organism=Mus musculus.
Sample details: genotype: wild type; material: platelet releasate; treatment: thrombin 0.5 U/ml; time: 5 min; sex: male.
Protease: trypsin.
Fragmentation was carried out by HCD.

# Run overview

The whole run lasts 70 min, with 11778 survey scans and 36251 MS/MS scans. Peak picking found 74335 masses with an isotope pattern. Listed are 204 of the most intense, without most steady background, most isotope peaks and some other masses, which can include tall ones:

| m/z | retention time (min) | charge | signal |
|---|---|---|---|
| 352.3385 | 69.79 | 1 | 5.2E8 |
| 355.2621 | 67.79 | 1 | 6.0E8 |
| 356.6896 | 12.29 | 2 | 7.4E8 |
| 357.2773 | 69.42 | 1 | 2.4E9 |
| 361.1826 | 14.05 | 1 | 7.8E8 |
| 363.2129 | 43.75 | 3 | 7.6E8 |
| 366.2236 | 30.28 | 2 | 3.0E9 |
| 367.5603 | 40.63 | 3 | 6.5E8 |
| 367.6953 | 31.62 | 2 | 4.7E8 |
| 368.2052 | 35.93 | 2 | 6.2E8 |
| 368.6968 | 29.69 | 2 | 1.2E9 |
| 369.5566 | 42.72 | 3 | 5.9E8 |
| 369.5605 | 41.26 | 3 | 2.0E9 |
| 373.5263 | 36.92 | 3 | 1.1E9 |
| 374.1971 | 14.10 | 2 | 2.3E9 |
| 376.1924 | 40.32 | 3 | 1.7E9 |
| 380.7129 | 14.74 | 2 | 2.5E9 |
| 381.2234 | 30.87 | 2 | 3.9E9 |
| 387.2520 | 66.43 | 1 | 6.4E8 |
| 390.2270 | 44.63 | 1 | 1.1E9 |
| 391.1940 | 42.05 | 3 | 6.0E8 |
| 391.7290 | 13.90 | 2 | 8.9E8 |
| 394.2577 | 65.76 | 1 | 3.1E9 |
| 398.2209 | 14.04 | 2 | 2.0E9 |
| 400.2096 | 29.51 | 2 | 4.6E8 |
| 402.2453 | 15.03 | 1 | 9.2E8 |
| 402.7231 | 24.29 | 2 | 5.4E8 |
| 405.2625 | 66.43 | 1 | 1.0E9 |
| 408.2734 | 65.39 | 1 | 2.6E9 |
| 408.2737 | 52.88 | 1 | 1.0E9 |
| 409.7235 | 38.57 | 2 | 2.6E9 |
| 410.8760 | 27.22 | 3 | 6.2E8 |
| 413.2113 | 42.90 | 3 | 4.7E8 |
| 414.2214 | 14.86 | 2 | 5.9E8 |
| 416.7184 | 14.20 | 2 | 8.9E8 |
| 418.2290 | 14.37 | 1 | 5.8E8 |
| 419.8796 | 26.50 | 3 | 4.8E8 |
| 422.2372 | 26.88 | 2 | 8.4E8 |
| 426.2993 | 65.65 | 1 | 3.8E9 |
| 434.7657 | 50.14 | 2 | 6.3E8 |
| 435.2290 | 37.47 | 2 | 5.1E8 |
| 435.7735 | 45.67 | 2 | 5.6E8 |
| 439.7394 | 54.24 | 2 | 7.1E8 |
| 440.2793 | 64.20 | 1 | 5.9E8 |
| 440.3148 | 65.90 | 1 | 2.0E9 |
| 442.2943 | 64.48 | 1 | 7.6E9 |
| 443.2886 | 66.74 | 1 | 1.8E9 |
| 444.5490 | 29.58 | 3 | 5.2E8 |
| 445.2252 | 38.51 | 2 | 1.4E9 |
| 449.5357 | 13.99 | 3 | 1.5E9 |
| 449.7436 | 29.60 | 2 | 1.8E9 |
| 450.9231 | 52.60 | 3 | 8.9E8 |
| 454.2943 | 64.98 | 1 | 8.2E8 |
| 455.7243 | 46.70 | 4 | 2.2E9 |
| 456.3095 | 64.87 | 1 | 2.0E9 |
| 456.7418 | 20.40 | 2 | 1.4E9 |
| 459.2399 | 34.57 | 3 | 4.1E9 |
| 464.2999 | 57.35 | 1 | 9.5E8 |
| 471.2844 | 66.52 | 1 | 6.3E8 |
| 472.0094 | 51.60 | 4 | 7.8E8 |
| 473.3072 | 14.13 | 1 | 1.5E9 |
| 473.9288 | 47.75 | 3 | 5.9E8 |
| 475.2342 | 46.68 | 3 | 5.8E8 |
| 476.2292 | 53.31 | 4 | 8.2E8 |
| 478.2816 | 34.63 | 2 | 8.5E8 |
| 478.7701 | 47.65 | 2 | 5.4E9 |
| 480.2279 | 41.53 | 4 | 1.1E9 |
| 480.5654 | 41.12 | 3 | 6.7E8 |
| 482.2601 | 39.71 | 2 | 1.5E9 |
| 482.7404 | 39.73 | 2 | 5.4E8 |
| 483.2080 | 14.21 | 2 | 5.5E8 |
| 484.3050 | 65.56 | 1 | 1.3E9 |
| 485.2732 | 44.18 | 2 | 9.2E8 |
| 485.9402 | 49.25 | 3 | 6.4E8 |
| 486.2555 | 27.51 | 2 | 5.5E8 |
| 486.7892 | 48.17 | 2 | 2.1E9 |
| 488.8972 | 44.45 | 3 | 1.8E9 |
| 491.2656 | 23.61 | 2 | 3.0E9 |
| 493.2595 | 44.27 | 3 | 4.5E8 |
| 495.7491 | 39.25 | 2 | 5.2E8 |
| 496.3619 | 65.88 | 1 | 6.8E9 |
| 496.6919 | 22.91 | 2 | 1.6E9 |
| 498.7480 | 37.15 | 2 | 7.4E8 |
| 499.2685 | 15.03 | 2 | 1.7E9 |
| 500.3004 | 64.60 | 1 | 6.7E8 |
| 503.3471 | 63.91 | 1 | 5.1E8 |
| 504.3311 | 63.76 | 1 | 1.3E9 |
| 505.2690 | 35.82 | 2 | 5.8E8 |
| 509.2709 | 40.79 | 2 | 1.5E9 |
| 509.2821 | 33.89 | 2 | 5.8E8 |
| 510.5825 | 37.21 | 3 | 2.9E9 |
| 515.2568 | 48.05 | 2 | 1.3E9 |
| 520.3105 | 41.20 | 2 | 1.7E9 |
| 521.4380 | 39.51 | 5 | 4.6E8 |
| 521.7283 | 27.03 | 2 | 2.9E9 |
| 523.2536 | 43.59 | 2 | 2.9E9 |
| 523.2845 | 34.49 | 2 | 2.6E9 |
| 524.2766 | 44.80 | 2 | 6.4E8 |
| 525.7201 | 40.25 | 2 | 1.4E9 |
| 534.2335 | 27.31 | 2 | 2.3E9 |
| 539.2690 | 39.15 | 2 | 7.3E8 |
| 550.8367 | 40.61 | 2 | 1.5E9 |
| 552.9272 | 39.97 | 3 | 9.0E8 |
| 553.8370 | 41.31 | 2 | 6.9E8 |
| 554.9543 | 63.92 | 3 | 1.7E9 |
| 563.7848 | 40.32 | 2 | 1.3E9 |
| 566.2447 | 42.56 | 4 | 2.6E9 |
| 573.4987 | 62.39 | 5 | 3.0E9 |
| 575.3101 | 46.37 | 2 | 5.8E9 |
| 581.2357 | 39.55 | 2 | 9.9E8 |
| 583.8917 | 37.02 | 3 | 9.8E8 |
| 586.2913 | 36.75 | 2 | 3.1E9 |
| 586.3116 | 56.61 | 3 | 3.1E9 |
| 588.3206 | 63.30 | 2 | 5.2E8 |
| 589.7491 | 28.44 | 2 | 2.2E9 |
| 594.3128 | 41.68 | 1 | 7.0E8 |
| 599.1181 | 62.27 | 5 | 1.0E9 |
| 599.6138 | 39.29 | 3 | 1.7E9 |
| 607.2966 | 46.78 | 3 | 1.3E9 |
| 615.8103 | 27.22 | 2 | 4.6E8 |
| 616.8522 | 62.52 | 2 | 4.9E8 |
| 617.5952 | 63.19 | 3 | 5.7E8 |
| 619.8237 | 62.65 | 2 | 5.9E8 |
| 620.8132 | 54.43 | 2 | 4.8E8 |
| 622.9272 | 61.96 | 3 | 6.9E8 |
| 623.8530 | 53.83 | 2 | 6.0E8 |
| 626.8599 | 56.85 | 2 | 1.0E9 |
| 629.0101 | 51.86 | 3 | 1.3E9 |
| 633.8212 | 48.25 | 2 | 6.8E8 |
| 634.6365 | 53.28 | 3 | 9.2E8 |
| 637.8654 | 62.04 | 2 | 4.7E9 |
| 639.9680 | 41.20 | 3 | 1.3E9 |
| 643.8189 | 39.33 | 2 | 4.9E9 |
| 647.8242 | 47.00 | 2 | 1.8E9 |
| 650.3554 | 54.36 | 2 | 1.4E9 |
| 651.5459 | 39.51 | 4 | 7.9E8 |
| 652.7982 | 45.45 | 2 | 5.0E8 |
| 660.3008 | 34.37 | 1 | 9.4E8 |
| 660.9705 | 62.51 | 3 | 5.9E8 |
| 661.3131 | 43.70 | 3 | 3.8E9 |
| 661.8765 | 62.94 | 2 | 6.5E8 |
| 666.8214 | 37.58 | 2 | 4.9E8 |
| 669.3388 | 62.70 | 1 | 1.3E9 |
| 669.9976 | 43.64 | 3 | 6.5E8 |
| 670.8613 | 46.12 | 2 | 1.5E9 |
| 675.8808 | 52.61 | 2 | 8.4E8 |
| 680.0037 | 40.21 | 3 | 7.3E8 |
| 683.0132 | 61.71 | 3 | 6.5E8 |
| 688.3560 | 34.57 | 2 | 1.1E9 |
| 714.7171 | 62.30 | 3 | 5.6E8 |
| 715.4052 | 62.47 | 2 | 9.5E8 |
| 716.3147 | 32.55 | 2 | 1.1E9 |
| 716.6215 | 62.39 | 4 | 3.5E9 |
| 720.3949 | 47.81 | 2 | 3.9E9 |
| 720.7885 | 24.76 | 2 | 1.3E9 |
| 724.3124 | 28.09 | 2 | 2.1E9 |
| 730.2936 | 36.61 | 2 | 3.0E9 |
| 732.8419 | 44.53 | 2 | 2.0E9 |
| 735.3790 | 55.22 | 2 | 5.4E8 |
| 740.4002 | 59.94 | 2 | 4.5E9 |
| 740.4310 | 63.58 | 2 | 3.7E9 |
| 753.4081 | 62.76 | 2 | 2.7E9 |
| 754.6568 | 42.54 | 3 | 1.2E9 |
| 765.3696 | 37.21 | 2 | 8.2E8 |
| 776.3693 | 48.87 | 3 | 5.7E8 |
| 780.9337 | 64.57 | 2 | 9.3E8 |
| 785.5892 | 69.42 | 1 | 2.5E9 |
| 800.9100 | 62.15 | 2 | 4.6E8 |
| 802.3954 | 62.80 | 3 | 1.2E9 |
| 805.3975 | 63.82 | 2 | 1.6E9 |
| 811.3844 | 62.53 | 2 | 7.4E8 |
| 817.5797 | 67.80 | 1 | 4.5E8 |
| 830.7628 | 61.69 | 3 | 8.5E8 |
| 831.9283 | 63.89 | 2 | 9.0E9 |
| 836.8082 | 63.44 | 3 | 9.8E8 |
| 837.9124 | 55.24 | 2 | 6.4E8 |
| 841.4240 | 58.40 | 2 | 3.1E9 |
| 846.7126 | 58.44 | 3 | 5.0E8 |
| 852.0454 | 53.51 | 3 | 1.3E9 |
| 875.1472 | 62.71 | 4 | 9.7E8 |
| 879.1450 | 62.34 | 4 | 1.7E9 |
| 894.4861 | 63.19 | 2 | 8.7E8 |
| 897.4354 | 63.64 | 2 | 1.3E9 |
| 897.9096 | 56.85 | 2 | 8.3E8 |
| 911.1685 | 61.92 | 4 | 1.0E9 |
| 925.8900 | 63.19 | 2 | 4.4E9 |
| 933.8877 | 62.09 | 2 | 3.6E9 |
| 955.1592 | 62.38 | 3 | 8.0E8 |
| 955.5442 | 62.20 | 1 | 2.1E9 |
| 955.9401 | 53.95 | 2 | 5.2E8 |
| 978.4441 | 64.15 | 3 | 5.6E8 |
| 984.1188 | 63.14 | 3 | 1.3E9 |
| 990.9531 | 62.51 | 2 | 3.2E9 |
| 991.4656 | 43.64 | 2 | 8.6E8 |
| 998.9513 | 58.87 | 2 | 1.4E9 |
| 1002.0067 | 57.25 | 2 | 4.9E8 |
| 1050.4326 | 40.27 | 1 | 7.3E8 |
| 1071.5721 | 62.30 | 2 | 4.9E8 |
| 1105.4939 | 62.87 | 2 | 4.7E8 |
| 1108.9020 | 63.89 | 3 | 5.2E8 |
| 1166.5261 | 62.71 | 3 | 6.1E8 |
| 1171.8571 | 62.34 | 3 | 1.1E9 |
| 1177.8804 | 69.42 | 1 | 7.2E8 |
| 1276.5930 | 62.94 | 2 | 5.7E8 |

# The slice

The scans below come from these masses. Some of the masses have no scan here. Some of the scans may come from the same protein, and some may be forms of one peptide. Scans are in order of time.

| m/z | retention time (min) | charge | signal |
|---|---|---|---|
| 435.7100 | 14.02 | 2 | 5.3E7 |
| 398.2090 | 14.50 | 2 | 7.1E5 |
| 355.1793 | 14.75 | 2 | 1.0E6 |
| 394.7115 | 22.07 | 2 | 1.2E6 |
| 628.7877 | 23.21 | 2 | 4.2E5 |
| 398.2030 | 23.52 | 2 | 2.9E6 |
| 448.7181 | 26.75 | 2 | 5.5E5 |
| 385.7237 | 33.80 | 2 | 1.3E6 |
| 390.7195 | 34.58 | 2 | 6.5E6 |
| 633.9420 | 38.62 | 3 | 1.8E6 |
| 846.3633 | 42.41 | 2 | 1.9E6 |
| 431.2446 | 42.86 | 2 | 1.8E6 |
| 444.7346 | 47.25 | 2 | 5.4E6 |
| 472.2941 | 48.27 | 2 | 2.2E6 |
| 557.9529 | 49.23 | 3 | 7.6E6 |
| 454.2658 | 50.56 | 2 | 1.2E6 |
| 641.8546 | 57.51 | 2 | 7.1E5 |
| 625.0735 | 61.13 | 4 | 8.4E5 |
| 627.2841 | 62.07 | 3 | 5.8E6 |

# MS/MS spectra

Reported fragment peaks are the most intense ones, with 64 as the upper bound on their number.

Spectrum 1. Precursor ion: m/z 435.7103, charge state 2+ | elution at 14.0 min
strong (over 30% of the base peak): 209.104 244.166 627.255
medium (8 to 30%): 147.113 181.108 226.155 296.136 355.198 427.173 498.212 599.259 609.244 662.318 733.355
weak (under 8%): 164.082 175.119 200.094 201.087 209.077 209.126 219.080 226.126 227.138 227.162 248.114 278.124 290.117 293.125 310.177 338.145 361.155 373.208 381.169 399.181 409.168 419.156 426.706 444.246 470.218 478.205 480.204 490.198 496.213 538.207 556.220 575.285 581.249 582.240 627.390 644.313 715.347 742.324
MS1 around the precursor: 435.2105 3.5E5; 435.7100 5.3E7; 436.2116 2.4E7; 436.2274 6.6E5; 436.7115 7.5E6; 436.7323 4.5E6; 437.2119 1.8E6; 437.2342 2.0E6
Peptide: HASMAEPK 99%
From: Beta-2-microglobulin (B2m, P01887)
Fragment matches:
147.113 → y1+
244.166 → y2+
373.208 → y3+
444.246 → y4+
575.285 → y5+
662.318 → y6+
733.355 → y7+
209.104 → b2+
296.136 → b3+
427.173 → b4+
498.212 → b5+
627.255 → b6+
226.155 → y2-H2O+
227.138 → y2-NH3+
355.198 → y3-H2O+
644.313 → y6-H2O+
715.347 → y7-H2O+
278.124 → b3-H2O+
409.168 → b4-H2O+
480.204 → b5-H2O+
609.244 → b6-H2O+
181.108 → a2+
399.181 → a4+
470.218 → a5+
599.259 → a6+
426.706 → parent-H2O++
201.087 → internal AE
219.080 → internal SM
290.117 → internal ASM
361.155 → internal ASMA
419.156 → internal SMAE

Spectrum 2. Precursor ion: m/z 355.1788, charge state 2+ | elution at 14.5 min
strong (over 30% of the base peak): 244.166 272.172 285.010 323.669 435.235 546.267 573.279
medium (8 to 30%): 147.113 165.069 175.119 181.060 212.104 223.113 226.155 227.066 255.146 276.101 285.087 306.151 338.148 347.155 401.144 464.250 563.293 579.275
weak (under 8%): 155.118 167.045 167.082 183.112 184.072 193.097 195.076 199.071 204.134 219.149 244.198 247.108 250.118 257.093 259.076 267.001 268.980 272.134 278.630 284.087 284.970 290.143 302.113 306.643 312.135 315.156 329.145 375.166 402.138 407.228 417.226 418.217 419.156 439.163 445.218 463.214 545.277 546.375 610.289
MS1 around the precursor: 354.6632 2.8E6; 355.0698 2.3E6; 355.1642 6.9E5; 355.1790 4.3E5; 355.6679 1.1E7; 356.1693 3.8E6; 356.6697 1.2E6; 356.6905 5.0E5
Peptide: no peptide assigned

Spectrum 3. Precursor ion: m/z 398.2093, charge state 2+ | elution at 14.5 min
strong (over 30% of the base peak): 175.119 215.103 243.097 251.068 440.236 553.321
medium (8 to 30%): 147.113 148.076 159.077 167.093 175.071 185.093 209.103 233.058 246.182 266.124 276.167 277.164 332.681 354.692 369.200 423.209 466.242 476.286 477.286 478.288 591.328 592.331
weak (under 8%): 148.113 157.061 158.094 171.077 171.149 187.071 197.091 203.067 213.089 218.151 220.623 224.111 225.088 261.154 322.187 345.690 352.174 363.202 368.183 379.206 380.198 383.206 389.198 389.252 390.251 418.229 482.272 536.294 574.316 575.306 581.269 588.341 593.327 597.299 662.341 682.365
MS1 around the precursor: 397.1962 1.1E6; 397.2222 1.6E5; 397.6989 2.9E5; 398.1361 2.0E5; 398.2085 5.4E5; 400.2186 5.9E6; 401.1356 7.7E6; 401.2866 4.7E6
Peptide: [Delta:H(2)C(2)]-ESIAGHR 85%; or another sequence or form 15%
From: 5-hydroxytryptamine receptor 7 (Htr7, E9Q4Q7)
Fragment matches:
175.119 → y1+
369.200 → y3+
440.236 → y4+
220.623 → y4++
553.321 → y5+
277.164 → y5++
243.097 → b2+
158.094 → y1-NH3+
352.174 → y3-NH3+
423.209 → y4-NH3+
536.294 → y5-NH3+
225.088 → b2-H2O+
215.103 → a2+
266.124 → internal AGH
379.206 → internal IAGH

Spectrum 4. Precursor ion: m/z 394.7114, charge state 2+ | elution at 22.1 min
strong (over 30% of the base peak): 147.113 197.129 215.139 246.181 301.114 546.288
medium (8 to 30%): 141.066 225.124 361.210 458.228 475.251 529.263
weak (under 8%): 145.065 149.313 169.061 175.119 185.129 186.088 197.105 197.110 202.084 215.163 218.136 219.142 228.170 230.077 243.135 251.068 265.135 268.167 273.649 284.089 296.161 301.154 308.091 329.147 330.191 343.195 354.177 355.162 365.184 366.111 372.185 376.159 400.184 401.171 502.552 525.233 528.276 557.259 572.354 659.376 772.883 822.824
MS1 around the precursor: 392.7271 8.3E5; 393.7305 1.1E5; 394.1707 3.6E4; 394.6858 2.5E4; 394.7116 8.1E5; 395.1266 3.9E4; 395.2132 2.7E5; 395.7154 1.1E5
Peptide: ELANDVK 99%
From: Sulfhydryl oxidase 1 (Qsox1, Q8BND5)
Fragment matches:
147.113 → y1+
246.181 → y2+
361.210 → y3+
475.251 → y4+
546.288 → y5+
273.649 → y5++
659.376 → y6+
330.191 → y6++
243.135 → b2+
228.170 → y2-H2O+
343.195 → y3-H2O+
458.228 → y4-NH3+
528.276 → y5-H2O+
529.263 → y5-NH3+
265.135 → y5-NH3++
225.124 → b2-H2O+
296.161 → b3-H2O+
525.233 → b5-H2O+
215.139 → a2+
185.129 → internal LA
186.088 → internal AN
202.084 → internal ND-CO
230.077 → internal ND
301.114 → internal AND
329.147 → internal NDV
400.184 → internal ANDV

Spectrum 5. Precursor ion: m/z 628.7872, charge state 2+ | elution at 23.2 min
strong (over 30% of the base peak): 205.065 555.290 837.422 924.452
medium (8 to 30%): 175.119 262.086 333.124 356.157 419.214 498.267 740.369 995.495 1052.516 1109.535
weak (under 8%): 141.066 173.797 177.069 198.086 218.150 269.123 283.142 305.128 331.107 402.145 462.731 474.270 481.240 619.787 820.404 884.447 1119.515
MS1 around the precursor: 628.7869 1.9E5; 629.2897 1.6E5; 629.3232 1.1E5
Peptide: M[Oxidation]GGASPGQGPPER 99%
From: Sulfhydryl oxidase 1 (Qsox1, Q8BND5)
Fragment matches:
175.119 → y1+
498.267 → y4+
555.290 → y5+
740.369 → y7+
837.422 → y8+
419.214 → y8++
924.452 → y9+
462.731 → y9++
995.495 → y10+
1052.516 → y11+
1109.535 → y12+
205.065 → b2+
262.086 → b3+
333.124 → b4+
481.240 → y4-NH3+
820.404 → y8-NH3+
141.066 → b2-CH4SO+
198.086 → b3-CH4SO+
269.123 → b4-CH4SO+
356.157 → b5-CH4SO+
402.145 → b5-H2O+
177.069 → a2+
305.128 → a4+
619.787 → parent-H2O++
283.142 → internal PGQ

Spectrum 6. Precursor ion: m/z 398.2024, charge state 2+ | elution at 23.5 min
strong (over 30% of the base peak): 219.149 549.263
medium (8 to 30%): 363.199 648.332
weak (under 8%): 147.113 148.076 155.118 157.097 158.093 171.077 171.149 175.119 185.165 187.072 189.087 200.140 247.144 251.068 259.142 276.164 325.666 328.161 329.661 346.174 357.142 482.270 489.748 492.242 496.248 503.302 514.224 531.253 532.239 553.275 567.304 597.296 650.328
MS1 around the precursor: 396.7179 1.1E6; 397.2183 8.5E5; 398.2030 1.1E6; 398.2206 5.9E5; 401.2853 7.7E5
Peptide: FVGESTR 99%
From: Apolipoprotein B-100 (Apob, E9Q414)
Fragment matches:
175.119 → y1+
276.164 → y2+
363.199 → y3+
492.242 → y4+
549.263 → y5+
648.332 → y6+
247.144 → b2+
158.093 → y1-NH3+
259.142 → y2-NH3+
346.174 → y3-NH3+
531.253 → y5-H2O+
532.239 → y5-NH3+
219.149 → a2+
157.097 → internal VG
171.077 → internal ST-H2O
187.072 → internal GE
189.087 → internal ST

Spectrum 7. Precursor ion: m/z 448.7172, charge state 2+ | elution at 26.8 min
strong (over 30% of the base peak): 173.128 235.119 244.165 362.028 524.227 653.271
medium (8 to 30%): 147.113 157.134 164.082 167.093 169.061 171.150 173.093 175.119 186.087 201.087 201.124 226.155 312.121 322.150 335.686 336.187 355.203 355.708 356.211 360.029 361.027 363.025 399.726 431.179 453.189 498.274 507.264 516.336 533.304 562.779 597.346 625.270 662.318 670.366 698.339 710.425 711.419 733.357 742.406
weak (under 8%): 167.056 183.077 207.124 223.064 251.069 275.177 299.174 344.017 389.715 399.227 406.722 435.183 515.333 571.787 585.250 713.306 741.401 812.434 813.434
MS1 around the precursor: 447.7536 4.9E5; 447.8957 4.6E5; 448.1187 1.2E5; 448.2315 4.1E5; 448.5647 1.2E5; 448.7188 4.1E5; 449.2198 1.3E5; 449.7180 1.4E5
Compared with scan 1, this peptide measures about 26.01 Da heavier. Shared peaks include scan 1's y1+, y2+, y6+ and y7+. Shifted by that mass: that scan's b2+ to 235.119, b3+ to 322.150, b4+ to 453.189, b5+ to 524.227, b6+ to 653.271.
Peptide: [Delta:H(2)C(2)]-HASMAEPK 90%
From: Beta-2-microglobulin (B2m, P01887)
Fragment matches:
147.113 → y1+
244.165 → y2+
662.318 → y6+
733.357 → y7+
164.082 → b1+
235.119 → b2+
322.150 → b3+
453.189 → b4+
524.227 → b5+
653.271 → b6+
226.155 → y2-H2O+
435.183 → b4-H2O+
207.124 → a2+

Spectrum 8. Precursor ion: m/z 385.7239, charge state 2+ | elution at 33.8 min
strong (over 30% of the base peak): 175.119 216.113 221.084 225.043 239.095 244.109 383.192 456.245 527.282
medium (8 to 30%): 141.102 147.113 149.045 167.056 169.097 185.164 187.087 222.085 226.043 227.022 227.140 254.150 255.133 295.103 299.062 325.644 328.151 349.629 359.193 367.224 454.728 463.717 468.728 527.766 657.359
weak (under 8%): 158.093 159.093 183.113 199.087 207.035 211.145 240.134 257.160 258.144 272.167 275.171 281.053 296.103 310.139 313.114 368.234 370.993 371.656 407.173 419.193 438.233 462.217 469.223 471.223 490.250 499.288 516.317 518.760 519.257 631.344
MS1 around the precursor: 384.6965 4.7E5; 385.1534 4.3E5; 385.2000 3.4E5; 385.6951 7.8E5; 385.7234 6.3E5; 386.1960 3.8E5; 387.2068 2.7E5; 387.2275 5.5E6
Peptide: [Delta:H(2)C(2)]-LADGLQK 40%; or another sequence or form 60%
From: Junction plakoglobin (Jup, Q02257), if the peptide is right
Fragment matches:
147.113 → y1+
275.171 → y2+
631.344 → y6+
211.145 → b2+
383.192 → b4+
257.160 → y2-H2O+
258.144 → y2-NH3+

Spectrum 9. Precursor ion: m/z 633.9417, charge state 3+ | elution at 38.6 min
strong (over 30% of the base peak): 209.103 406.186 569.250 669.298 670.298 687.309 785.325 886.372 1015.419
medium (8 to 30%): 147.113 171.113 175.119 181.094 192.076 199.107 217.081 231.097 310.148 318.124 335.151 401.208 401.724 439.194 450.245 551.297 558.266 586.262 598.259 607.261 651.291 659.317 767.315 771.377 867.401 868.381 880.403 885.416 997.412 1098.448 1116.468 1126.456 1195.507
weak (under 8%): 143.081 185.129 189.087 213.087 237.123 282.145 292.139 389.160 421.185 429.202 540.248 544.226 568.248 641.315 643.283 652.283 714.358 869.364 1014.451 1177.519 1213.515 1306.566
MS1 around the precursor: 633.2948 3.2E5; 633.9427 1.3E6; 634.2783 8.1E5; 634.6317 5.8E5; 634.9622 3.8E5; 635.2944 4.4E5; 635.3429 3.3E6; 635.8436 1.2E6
Peptide: AHTEFTPTETDTYAC[Carbamidomethyl]R 99%
From: Beta-2-microglobulin (B2m, P01887)
Fragment matches:
175.119 → y1+
335.151 → y2+
406.186 → y3+
569.250 → y4+
670.298 → y5+
785.325 → y6+
886.372 → y7+
1015.419 → y8+
1116.468 → y9+
1213.515 → y10+
607.261 → y10++
209.103 → b2+
310.148 → b3+
439.194 → b4+
586.262 → b5+
687.309 → b6+
885.416 → b8+
1014.451 → b9+
318.124 → y2-NH3+
389.160 → y3-NH3+
652.283 → y5-H2O+
767.315 → y6-H2O+
997.412 → y8-H2O+
1098.448 → y9-H2O+
1195.507 → y10-H2O+
598.259 → y10-H2O++
292.139 → b3-H2O+
421.185 → b4-H2O+
568.248 → b5-H2O+
669.298 → b6-H2O+
867.401 → b8-H2O+
558.266 → a5+
659.317 → a6+
171.113 → internal TP-CO
189.087 → internal TD-CO
199.107 → internal TP
213.087 → internal TE-H2O
217.081 → internal TD
231.097 → internal TE
544.226 → internal PTETD

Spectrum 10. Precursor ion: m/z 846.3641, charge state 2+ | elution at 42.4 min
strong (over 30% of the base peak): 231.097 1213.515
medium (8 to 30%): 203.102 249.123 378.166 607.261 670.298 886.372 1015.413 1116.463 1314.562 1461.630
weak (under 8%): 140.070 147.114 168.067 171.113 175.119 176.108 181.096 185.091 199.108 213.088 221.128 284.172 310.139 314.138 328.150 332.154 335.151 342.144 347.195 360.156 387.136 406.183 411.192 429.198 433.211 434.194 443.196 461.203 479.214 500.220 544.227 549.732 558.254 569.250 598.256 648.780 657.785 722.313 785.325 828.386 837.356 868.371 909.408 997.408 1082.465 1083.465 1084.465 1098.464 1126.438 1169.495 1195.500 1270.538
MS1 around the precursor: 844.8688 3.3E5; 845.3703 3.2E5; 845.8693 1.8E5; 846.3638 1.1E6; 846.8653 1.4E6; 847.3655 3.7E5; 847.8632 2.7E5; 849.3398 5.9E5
Against scan 9, this peptide measures about 208.09 Da lighter. Recurring here: that scan's y4+, y5+, y6+, y7+, y8+, y9+, y10+ and y10++. Shifted by that mass: that scan's b4+ to 231.097 (b2+ here), b5+ to 378.166 (b3+ here), b6+ to 479.214 (b4+ here).
Peptide: TEFTPTETDTYAC[Carbamidomethyl]R 99%
From: Beta-2-microglobulin (B2m, P01887)
Fragment matches:
175.119 → y1+
335.151 → y2+
406.183 → y3+
569.250 → y4+
670.298 → y5+
785.325 → y6+
886.372 → y7+
1015.413 → y8+
1116.463 → y9+
1213.515 → y10+
607.261 → y10++
1314.562 → y11+
657.785 → y11++
1461.630 → y12+
231.097 → b2+
378.166 → b3+
479.214 → b4+
997.408 → y8-H2O+
549.732 → y9-H2O++
1195.500 → y10-H2O+
598.256 → y10-H2O++
648.780 → y11-H2O++
722.313 → y12-H2O++
213.088 → b2-H2O+
360.156 → b3-H2O+
461.203 → b4-H2O+
558.254 → b5-H2O+
203.102 → a2+
837.356 → parent-H2O++
171.113 → internal TP-CO
181.096 → internal TP-H2O
199.108 → internal TP
221.128 → internal FT-CO
249.123 → internal FT
310.139 → internal PTE-H2O
328.150 → internal PTE
429.198 → internal TPTE
544.227 → internal PTETD

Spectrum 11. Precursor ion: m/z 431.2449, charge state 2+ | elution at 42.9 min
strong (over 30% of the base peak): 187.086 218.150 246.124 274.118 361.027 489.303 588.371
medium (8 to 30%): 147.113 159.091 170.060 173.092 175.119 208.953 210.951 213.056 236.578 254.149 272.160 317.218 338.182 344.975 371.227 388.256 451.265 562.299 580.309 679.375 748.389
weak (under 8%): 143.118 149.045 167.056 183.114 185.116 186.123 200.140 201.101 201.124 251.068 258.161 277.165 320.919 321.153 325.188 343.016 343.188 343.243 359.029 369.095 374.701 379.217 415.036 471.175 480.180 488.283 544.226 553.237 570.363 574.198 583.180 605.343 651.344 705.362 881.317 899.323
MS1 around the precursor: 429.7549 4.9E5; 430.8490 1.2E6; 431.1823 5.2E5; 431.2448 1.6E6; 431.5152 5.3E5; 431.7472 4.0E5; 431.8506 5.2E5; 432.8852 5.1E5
Peptide: SWVTAVAK 99%
From: Apolipoprotein B-100 (Apob, E9Q414)
Fragment matches:
147.113 → y1+
218.150 → y2+
317.218 → y3+
388.256 → y4+
489.303 → y5+
588.371 → y6+
274.118 → b2+
200.140 → y2-H2O+
201.124 → y2-NH3+
371.227 → y4-NH3+
570.363 → y6-H2O+
379.217 → y7-NH3++
246.124 → a2+
173.092 → internal TA
254.149 → internal VTA-H2O
272.160 → internal VTA
159.091 → Imm-W

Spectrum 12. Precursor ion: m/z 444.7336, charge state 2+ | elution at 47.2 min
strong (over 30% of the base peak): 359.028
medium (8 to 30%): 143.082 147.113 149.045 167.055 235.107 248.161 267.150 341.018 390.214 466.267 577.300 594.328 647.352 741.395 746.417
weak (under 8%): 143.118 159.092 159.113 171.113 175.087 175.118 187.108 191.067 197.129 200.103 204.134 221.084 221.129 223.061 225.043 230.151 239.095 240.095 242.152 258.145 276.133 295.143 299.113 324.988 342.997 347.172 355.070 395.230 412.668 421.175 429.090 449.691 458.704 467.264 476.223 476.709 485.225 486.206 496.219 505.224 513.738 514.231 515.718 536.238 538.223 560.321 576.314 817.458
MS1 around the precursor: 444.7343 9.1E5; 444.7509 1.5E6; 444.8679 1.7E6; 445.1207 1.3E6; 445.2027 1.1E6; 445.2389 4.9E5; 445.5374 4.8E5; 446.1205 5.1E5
Peptide: FFQAFTK 99%
From: Sulfhydryl oxidase 1 (Qsox1, Q8BND5)
Fragment matches:
147.113 → y1+
248.161 → y2+
395.230 → y3+
466.267 → y4+
594.328 → y5+
741.395 → y6+
295.143 → b2+
230.151 → y2-H2O+
576.314 → y5-H2O+
577.300 → y5-NH3+
267.150 → a2+
347.172 → internal FQA

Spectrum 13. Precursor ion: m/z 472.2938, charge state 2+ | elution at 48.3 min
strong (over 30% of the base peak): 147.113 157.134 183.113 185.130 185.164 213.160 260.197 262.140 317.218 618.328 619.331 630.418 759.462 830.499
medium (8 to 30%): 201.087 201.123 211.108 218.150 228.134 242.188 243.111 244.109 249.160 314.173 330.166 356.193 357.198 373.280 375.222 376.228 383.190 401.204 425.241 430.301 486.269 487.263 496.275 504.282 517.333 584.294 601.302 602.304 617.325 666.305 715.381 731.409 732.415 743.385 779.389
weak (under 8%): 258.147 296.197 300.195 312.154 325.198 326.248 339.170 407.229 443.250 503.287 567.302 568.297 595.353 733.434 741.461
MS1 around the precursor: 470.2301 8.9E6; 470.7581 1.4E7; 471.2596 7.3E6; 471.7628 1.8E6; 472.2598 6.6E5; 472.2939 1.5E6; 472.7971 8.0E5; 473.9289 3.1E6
Peptide: IAELSIVAK 99%
From: Apolipoprotein B-100 (Apob, E9Q414)
Fragment matches:
147.113 → y1+
218.150 → y2+
317.218 → y3+
430.301 → y4+
517.333 → y5+
630.418 → y6+
759.462 → y7+
830.499 → y8+
185.130 → b2+
314.173 → b3+
201.123 → y2-NH3+
300.195 → y3-NH3+
496.275 → b5-H2O+
157.134 → a2+
312.154 → internal ELS-H2O
330.166 → internal ELS
401.204 → internal AELS
443.250 → internal ELSI

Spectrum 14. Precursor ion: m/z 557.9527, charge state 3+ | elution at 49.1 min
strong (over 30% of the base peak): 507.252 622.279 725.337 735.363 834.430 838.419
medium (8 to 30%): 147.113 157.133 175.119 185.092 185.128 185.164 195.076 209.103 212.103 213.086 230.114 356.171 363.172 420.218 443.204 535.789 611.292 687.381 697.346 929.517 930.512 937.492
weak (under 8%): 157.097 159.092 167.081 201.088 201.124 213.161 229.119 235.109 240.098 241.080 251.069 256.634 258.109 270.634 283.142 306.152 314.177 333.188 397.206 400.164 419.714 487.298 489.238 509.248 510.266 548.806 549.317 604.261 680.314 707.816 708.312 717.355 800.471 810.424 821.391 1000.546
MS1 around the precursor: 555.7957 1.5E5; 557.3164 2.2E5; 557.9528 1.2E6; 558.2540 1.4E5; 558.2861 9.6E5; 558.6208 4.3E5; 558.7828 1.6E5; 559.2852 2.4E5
Peptide: AHFSPANIVIDSSASR 99%
From: Sulfhydryl oxidase 1 (Qsox1, Q8BND5)
Fragment matches:
175.119 → y1+
333.188 → y3+
420.218 → y4+
507.252 → y5+
622.279 → y6+
735.363 → y7+
834.430 → y8+
209.103 → b2+
356.171 → b3+
443.204 → b4+
270.634 → b5++
611.292 → b6+
306.152 → b6++
725.337 → b7+
363.172 → b7++
838.419 → b8+
419.714 → b8++
937.492 → b9+
489.238 → y5-H2O+
717.355 → y7-H2O+
708.312 → b7-NH3+
821.391 → b8-NH3+
697.346 → b14-NH3++
810.424 → a8+
157.097 → internal SP-CO
167.081 → internal SP-H2O
185.092 → internal SP
185.164 → internal IV-CO
201.124 → internal ID-CO
213.161 → internal IV
229.119 → internal ID
235.109 → internal FS
283.142 → internal PAN

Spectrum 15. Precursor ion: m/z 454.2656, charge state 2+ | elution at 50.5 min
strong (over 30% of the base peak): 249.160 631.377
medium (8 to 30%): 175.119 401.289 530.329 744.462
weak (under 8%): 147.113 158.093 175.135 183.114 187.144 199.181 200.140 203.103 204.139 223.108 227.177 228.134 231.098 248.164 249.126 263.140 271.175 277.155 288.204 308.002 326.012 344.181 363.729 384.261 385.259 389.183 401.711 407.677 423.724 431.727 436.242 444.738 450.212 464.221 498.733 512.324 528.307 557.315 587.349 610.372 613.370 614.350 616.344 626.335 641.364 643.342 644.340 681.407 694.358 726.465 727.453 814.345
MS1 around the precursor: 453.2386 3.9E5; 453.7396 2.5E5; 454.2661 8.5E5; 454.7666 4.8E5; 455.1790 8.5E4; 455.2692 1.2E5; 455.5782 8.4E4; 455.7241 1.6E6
Peptide: YITELLR 99%
From: Apolipoprotein B-100 (Apob, E9Q414)
Fragment matches:
175.119 → y1+
288.204 → y2+
401.289 → y3+
530.329 → y4+
631.377 → y5+
744.462 → y6+
277.155 → b2+
158.093 → y1-NH3+
271.175 → y2-NH3+
384.261 → y3-NH3+
512.324 → y4-H2O+
613.370 → y5-H2O+
614.350 → y5-NH3+
363.729 → y6-H2O++
249.160 → a2+
199.181 → internal LL-CO
203.103 → internal TE-CO
227.177 → internal LL
231.098 → internal TE
344.181 → internal ITE

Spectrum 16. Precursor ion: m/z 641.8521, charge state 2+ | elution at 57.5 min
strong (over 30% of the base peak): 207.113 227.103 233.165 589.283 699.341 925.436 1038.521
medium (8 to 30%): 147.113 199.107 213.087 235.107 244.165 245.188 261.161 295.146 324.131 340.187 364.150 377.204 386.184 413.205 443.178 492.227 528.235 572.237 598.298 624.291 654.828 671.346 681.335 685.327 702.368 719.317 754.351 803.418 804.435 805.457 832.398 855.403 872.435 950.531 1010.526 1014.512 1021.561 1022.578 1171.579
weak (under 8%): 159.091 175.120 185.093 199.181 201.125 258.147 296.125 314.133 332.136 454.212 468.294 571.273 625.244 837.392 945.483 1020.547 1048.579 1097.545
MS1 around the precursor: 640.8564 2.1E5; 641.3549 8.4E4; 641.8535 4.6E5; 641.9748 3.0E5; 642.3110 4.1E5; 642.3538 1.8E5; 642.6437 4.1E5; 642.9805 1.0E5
Peptide: RGSPEATPELLL 65%; or another sequence or form 35%
From: a variant or close relative of Sulfhydryl oxidase 1 (Qsox1, Q8BND5), if the peptide is right
Fragment matches:
245.188 → y2+
598.298 → b6+
699.341 → b7+
925.436 → b9+
1038.521 → b10+
681.335 → b7-H2O+
454.212 → b9-H2O++
671.346 → a7+
1010.526 → a10+
296.125 → internal SPE-H2O
314.133 → internal SPE
340.187 → internal PEL

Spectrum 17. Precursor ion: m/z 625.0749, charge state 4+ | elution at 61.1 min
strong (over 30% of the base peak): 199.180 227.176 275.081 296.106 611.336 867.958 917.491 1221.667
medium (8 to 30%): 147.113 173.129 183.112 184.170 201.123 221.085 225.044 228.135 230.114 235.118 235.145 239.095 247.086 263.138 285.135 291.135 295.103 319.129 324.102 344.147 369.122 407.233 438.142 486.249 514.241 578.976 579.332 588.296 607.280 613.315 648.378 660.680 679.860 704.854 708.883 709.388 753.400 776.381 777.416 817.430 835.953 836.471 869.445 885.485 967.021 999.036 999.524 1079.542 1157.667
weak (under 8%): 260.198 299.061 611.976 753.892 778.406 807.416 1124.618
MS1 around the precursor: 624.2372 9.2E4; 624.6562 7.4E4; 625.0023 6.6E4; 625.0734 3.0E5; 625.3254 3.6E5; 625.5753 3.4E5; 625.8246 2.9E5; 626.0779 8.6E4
Peptide: ILNC[Carbamidomethyl]YVTQFHPPHIEIQM[Oxidation]LK 99%
From: Beta-2-microglobulin (B2m, P01887)
Fragment matches:
147.113 → y1+
260.198 → y2+
407.233 → y3+
648.378 → y5+
777.416 → y6+
1124.618 → y9+
1221.667 → y10+
611.336 → y10++
679.860 → y11++
753.400 → y12++
817.430 → y13++
867.958 → y14++
578.976 → y14+++
917.491 → y15++
999.036 → y16++
227.176 → b2+
1157.667 → y10-CH4SO+
835.953 → y14-CH4SO++
885.485 → y15-CH4SO++
967.021 → y16-CH4SO++
199.180 → a2+
438.142 → internal NC[Carbamidomethyl]Y
514.241 → internal TQFH

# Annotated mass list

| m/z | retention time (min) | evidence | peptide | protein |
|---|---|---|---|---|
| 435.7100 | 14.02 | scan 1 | HASMAEPK | B2m |
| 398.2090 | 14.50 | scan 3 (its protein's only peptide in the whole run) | [Delta:H(2)C(2)]-ESIAGHR | Htr7 (rests on one peptide) |
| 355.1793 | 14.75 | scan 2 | unlabelled | - |
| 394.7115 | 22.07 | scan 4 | ELANDVK | Qsox1 |
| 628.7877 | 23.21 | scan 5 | M[Oxidation]GGASPGQGPPER | Qsox1 |
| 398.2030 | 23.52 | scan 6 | FVGESTR | Apob |
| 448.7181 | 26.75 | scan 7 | [Delta:H(2)C(2)]-HASMAEPK | B2m |
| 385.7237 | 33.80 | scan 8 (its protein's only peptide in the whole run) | [Delta:H(2)C(2)]-LADGLQK (only a guess) | Jup, if the peptide is right (rests on one peptide) |
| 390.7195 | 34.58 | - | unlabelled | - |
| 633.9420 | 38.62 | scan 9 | AHTEFTPTETDTYAC[Carbamidomethyl]R | B2m |
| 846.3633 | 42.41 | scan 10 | TEFTPTETDTYAC[Carbamidomethyl]R | B2m |
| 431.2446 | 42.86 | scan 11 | SWVTAVAK | Apob |
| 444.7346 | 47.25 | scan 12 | FFQAFTK | Qsox1 |
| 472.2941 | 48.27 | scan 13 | IAELSIVAK | Apob |
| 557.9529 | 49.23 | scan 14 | AHFSPANIVIDSSASR | Qsox1 |
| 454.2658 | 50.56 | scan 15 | YITELLR | Apob |
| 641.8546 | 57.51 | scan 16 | RGSPEATPELLL (uncertain) | a variant or close relative of Qsox1, if the peptide is right |
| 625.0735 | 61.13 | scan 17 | ILNC[Carbamidomethyl]YVTQFHPPHIEIQM[Oxidation]LK | B2m |
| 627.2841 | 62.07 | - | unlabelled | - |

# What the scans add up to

- Scans 1, 7, 9, 10 and 17: 4 peptides of Beta-2-microglobulin (B2m, P01887). These scans cover residues 42-61, 86-101 and 104-111 of its 119 residues.
- Scans 4, 5, 12 and 14: 4 peptides of Sulfhydryl oxidase 1 (Qsox1, Q8BND5). These scans cover residues 85-91, 126-132, 537-552 and 617-629 of its 748 residues. Scan 16 may belong here too.
- Scans 6, 11, 13 and 15: 4 peptides of Apolipoprotein B-100 (Apob, E9Q414). These scans cover residues 4406-4414, 4419-4426, 4453-4459 and 4474-4480 of its 4505 residues.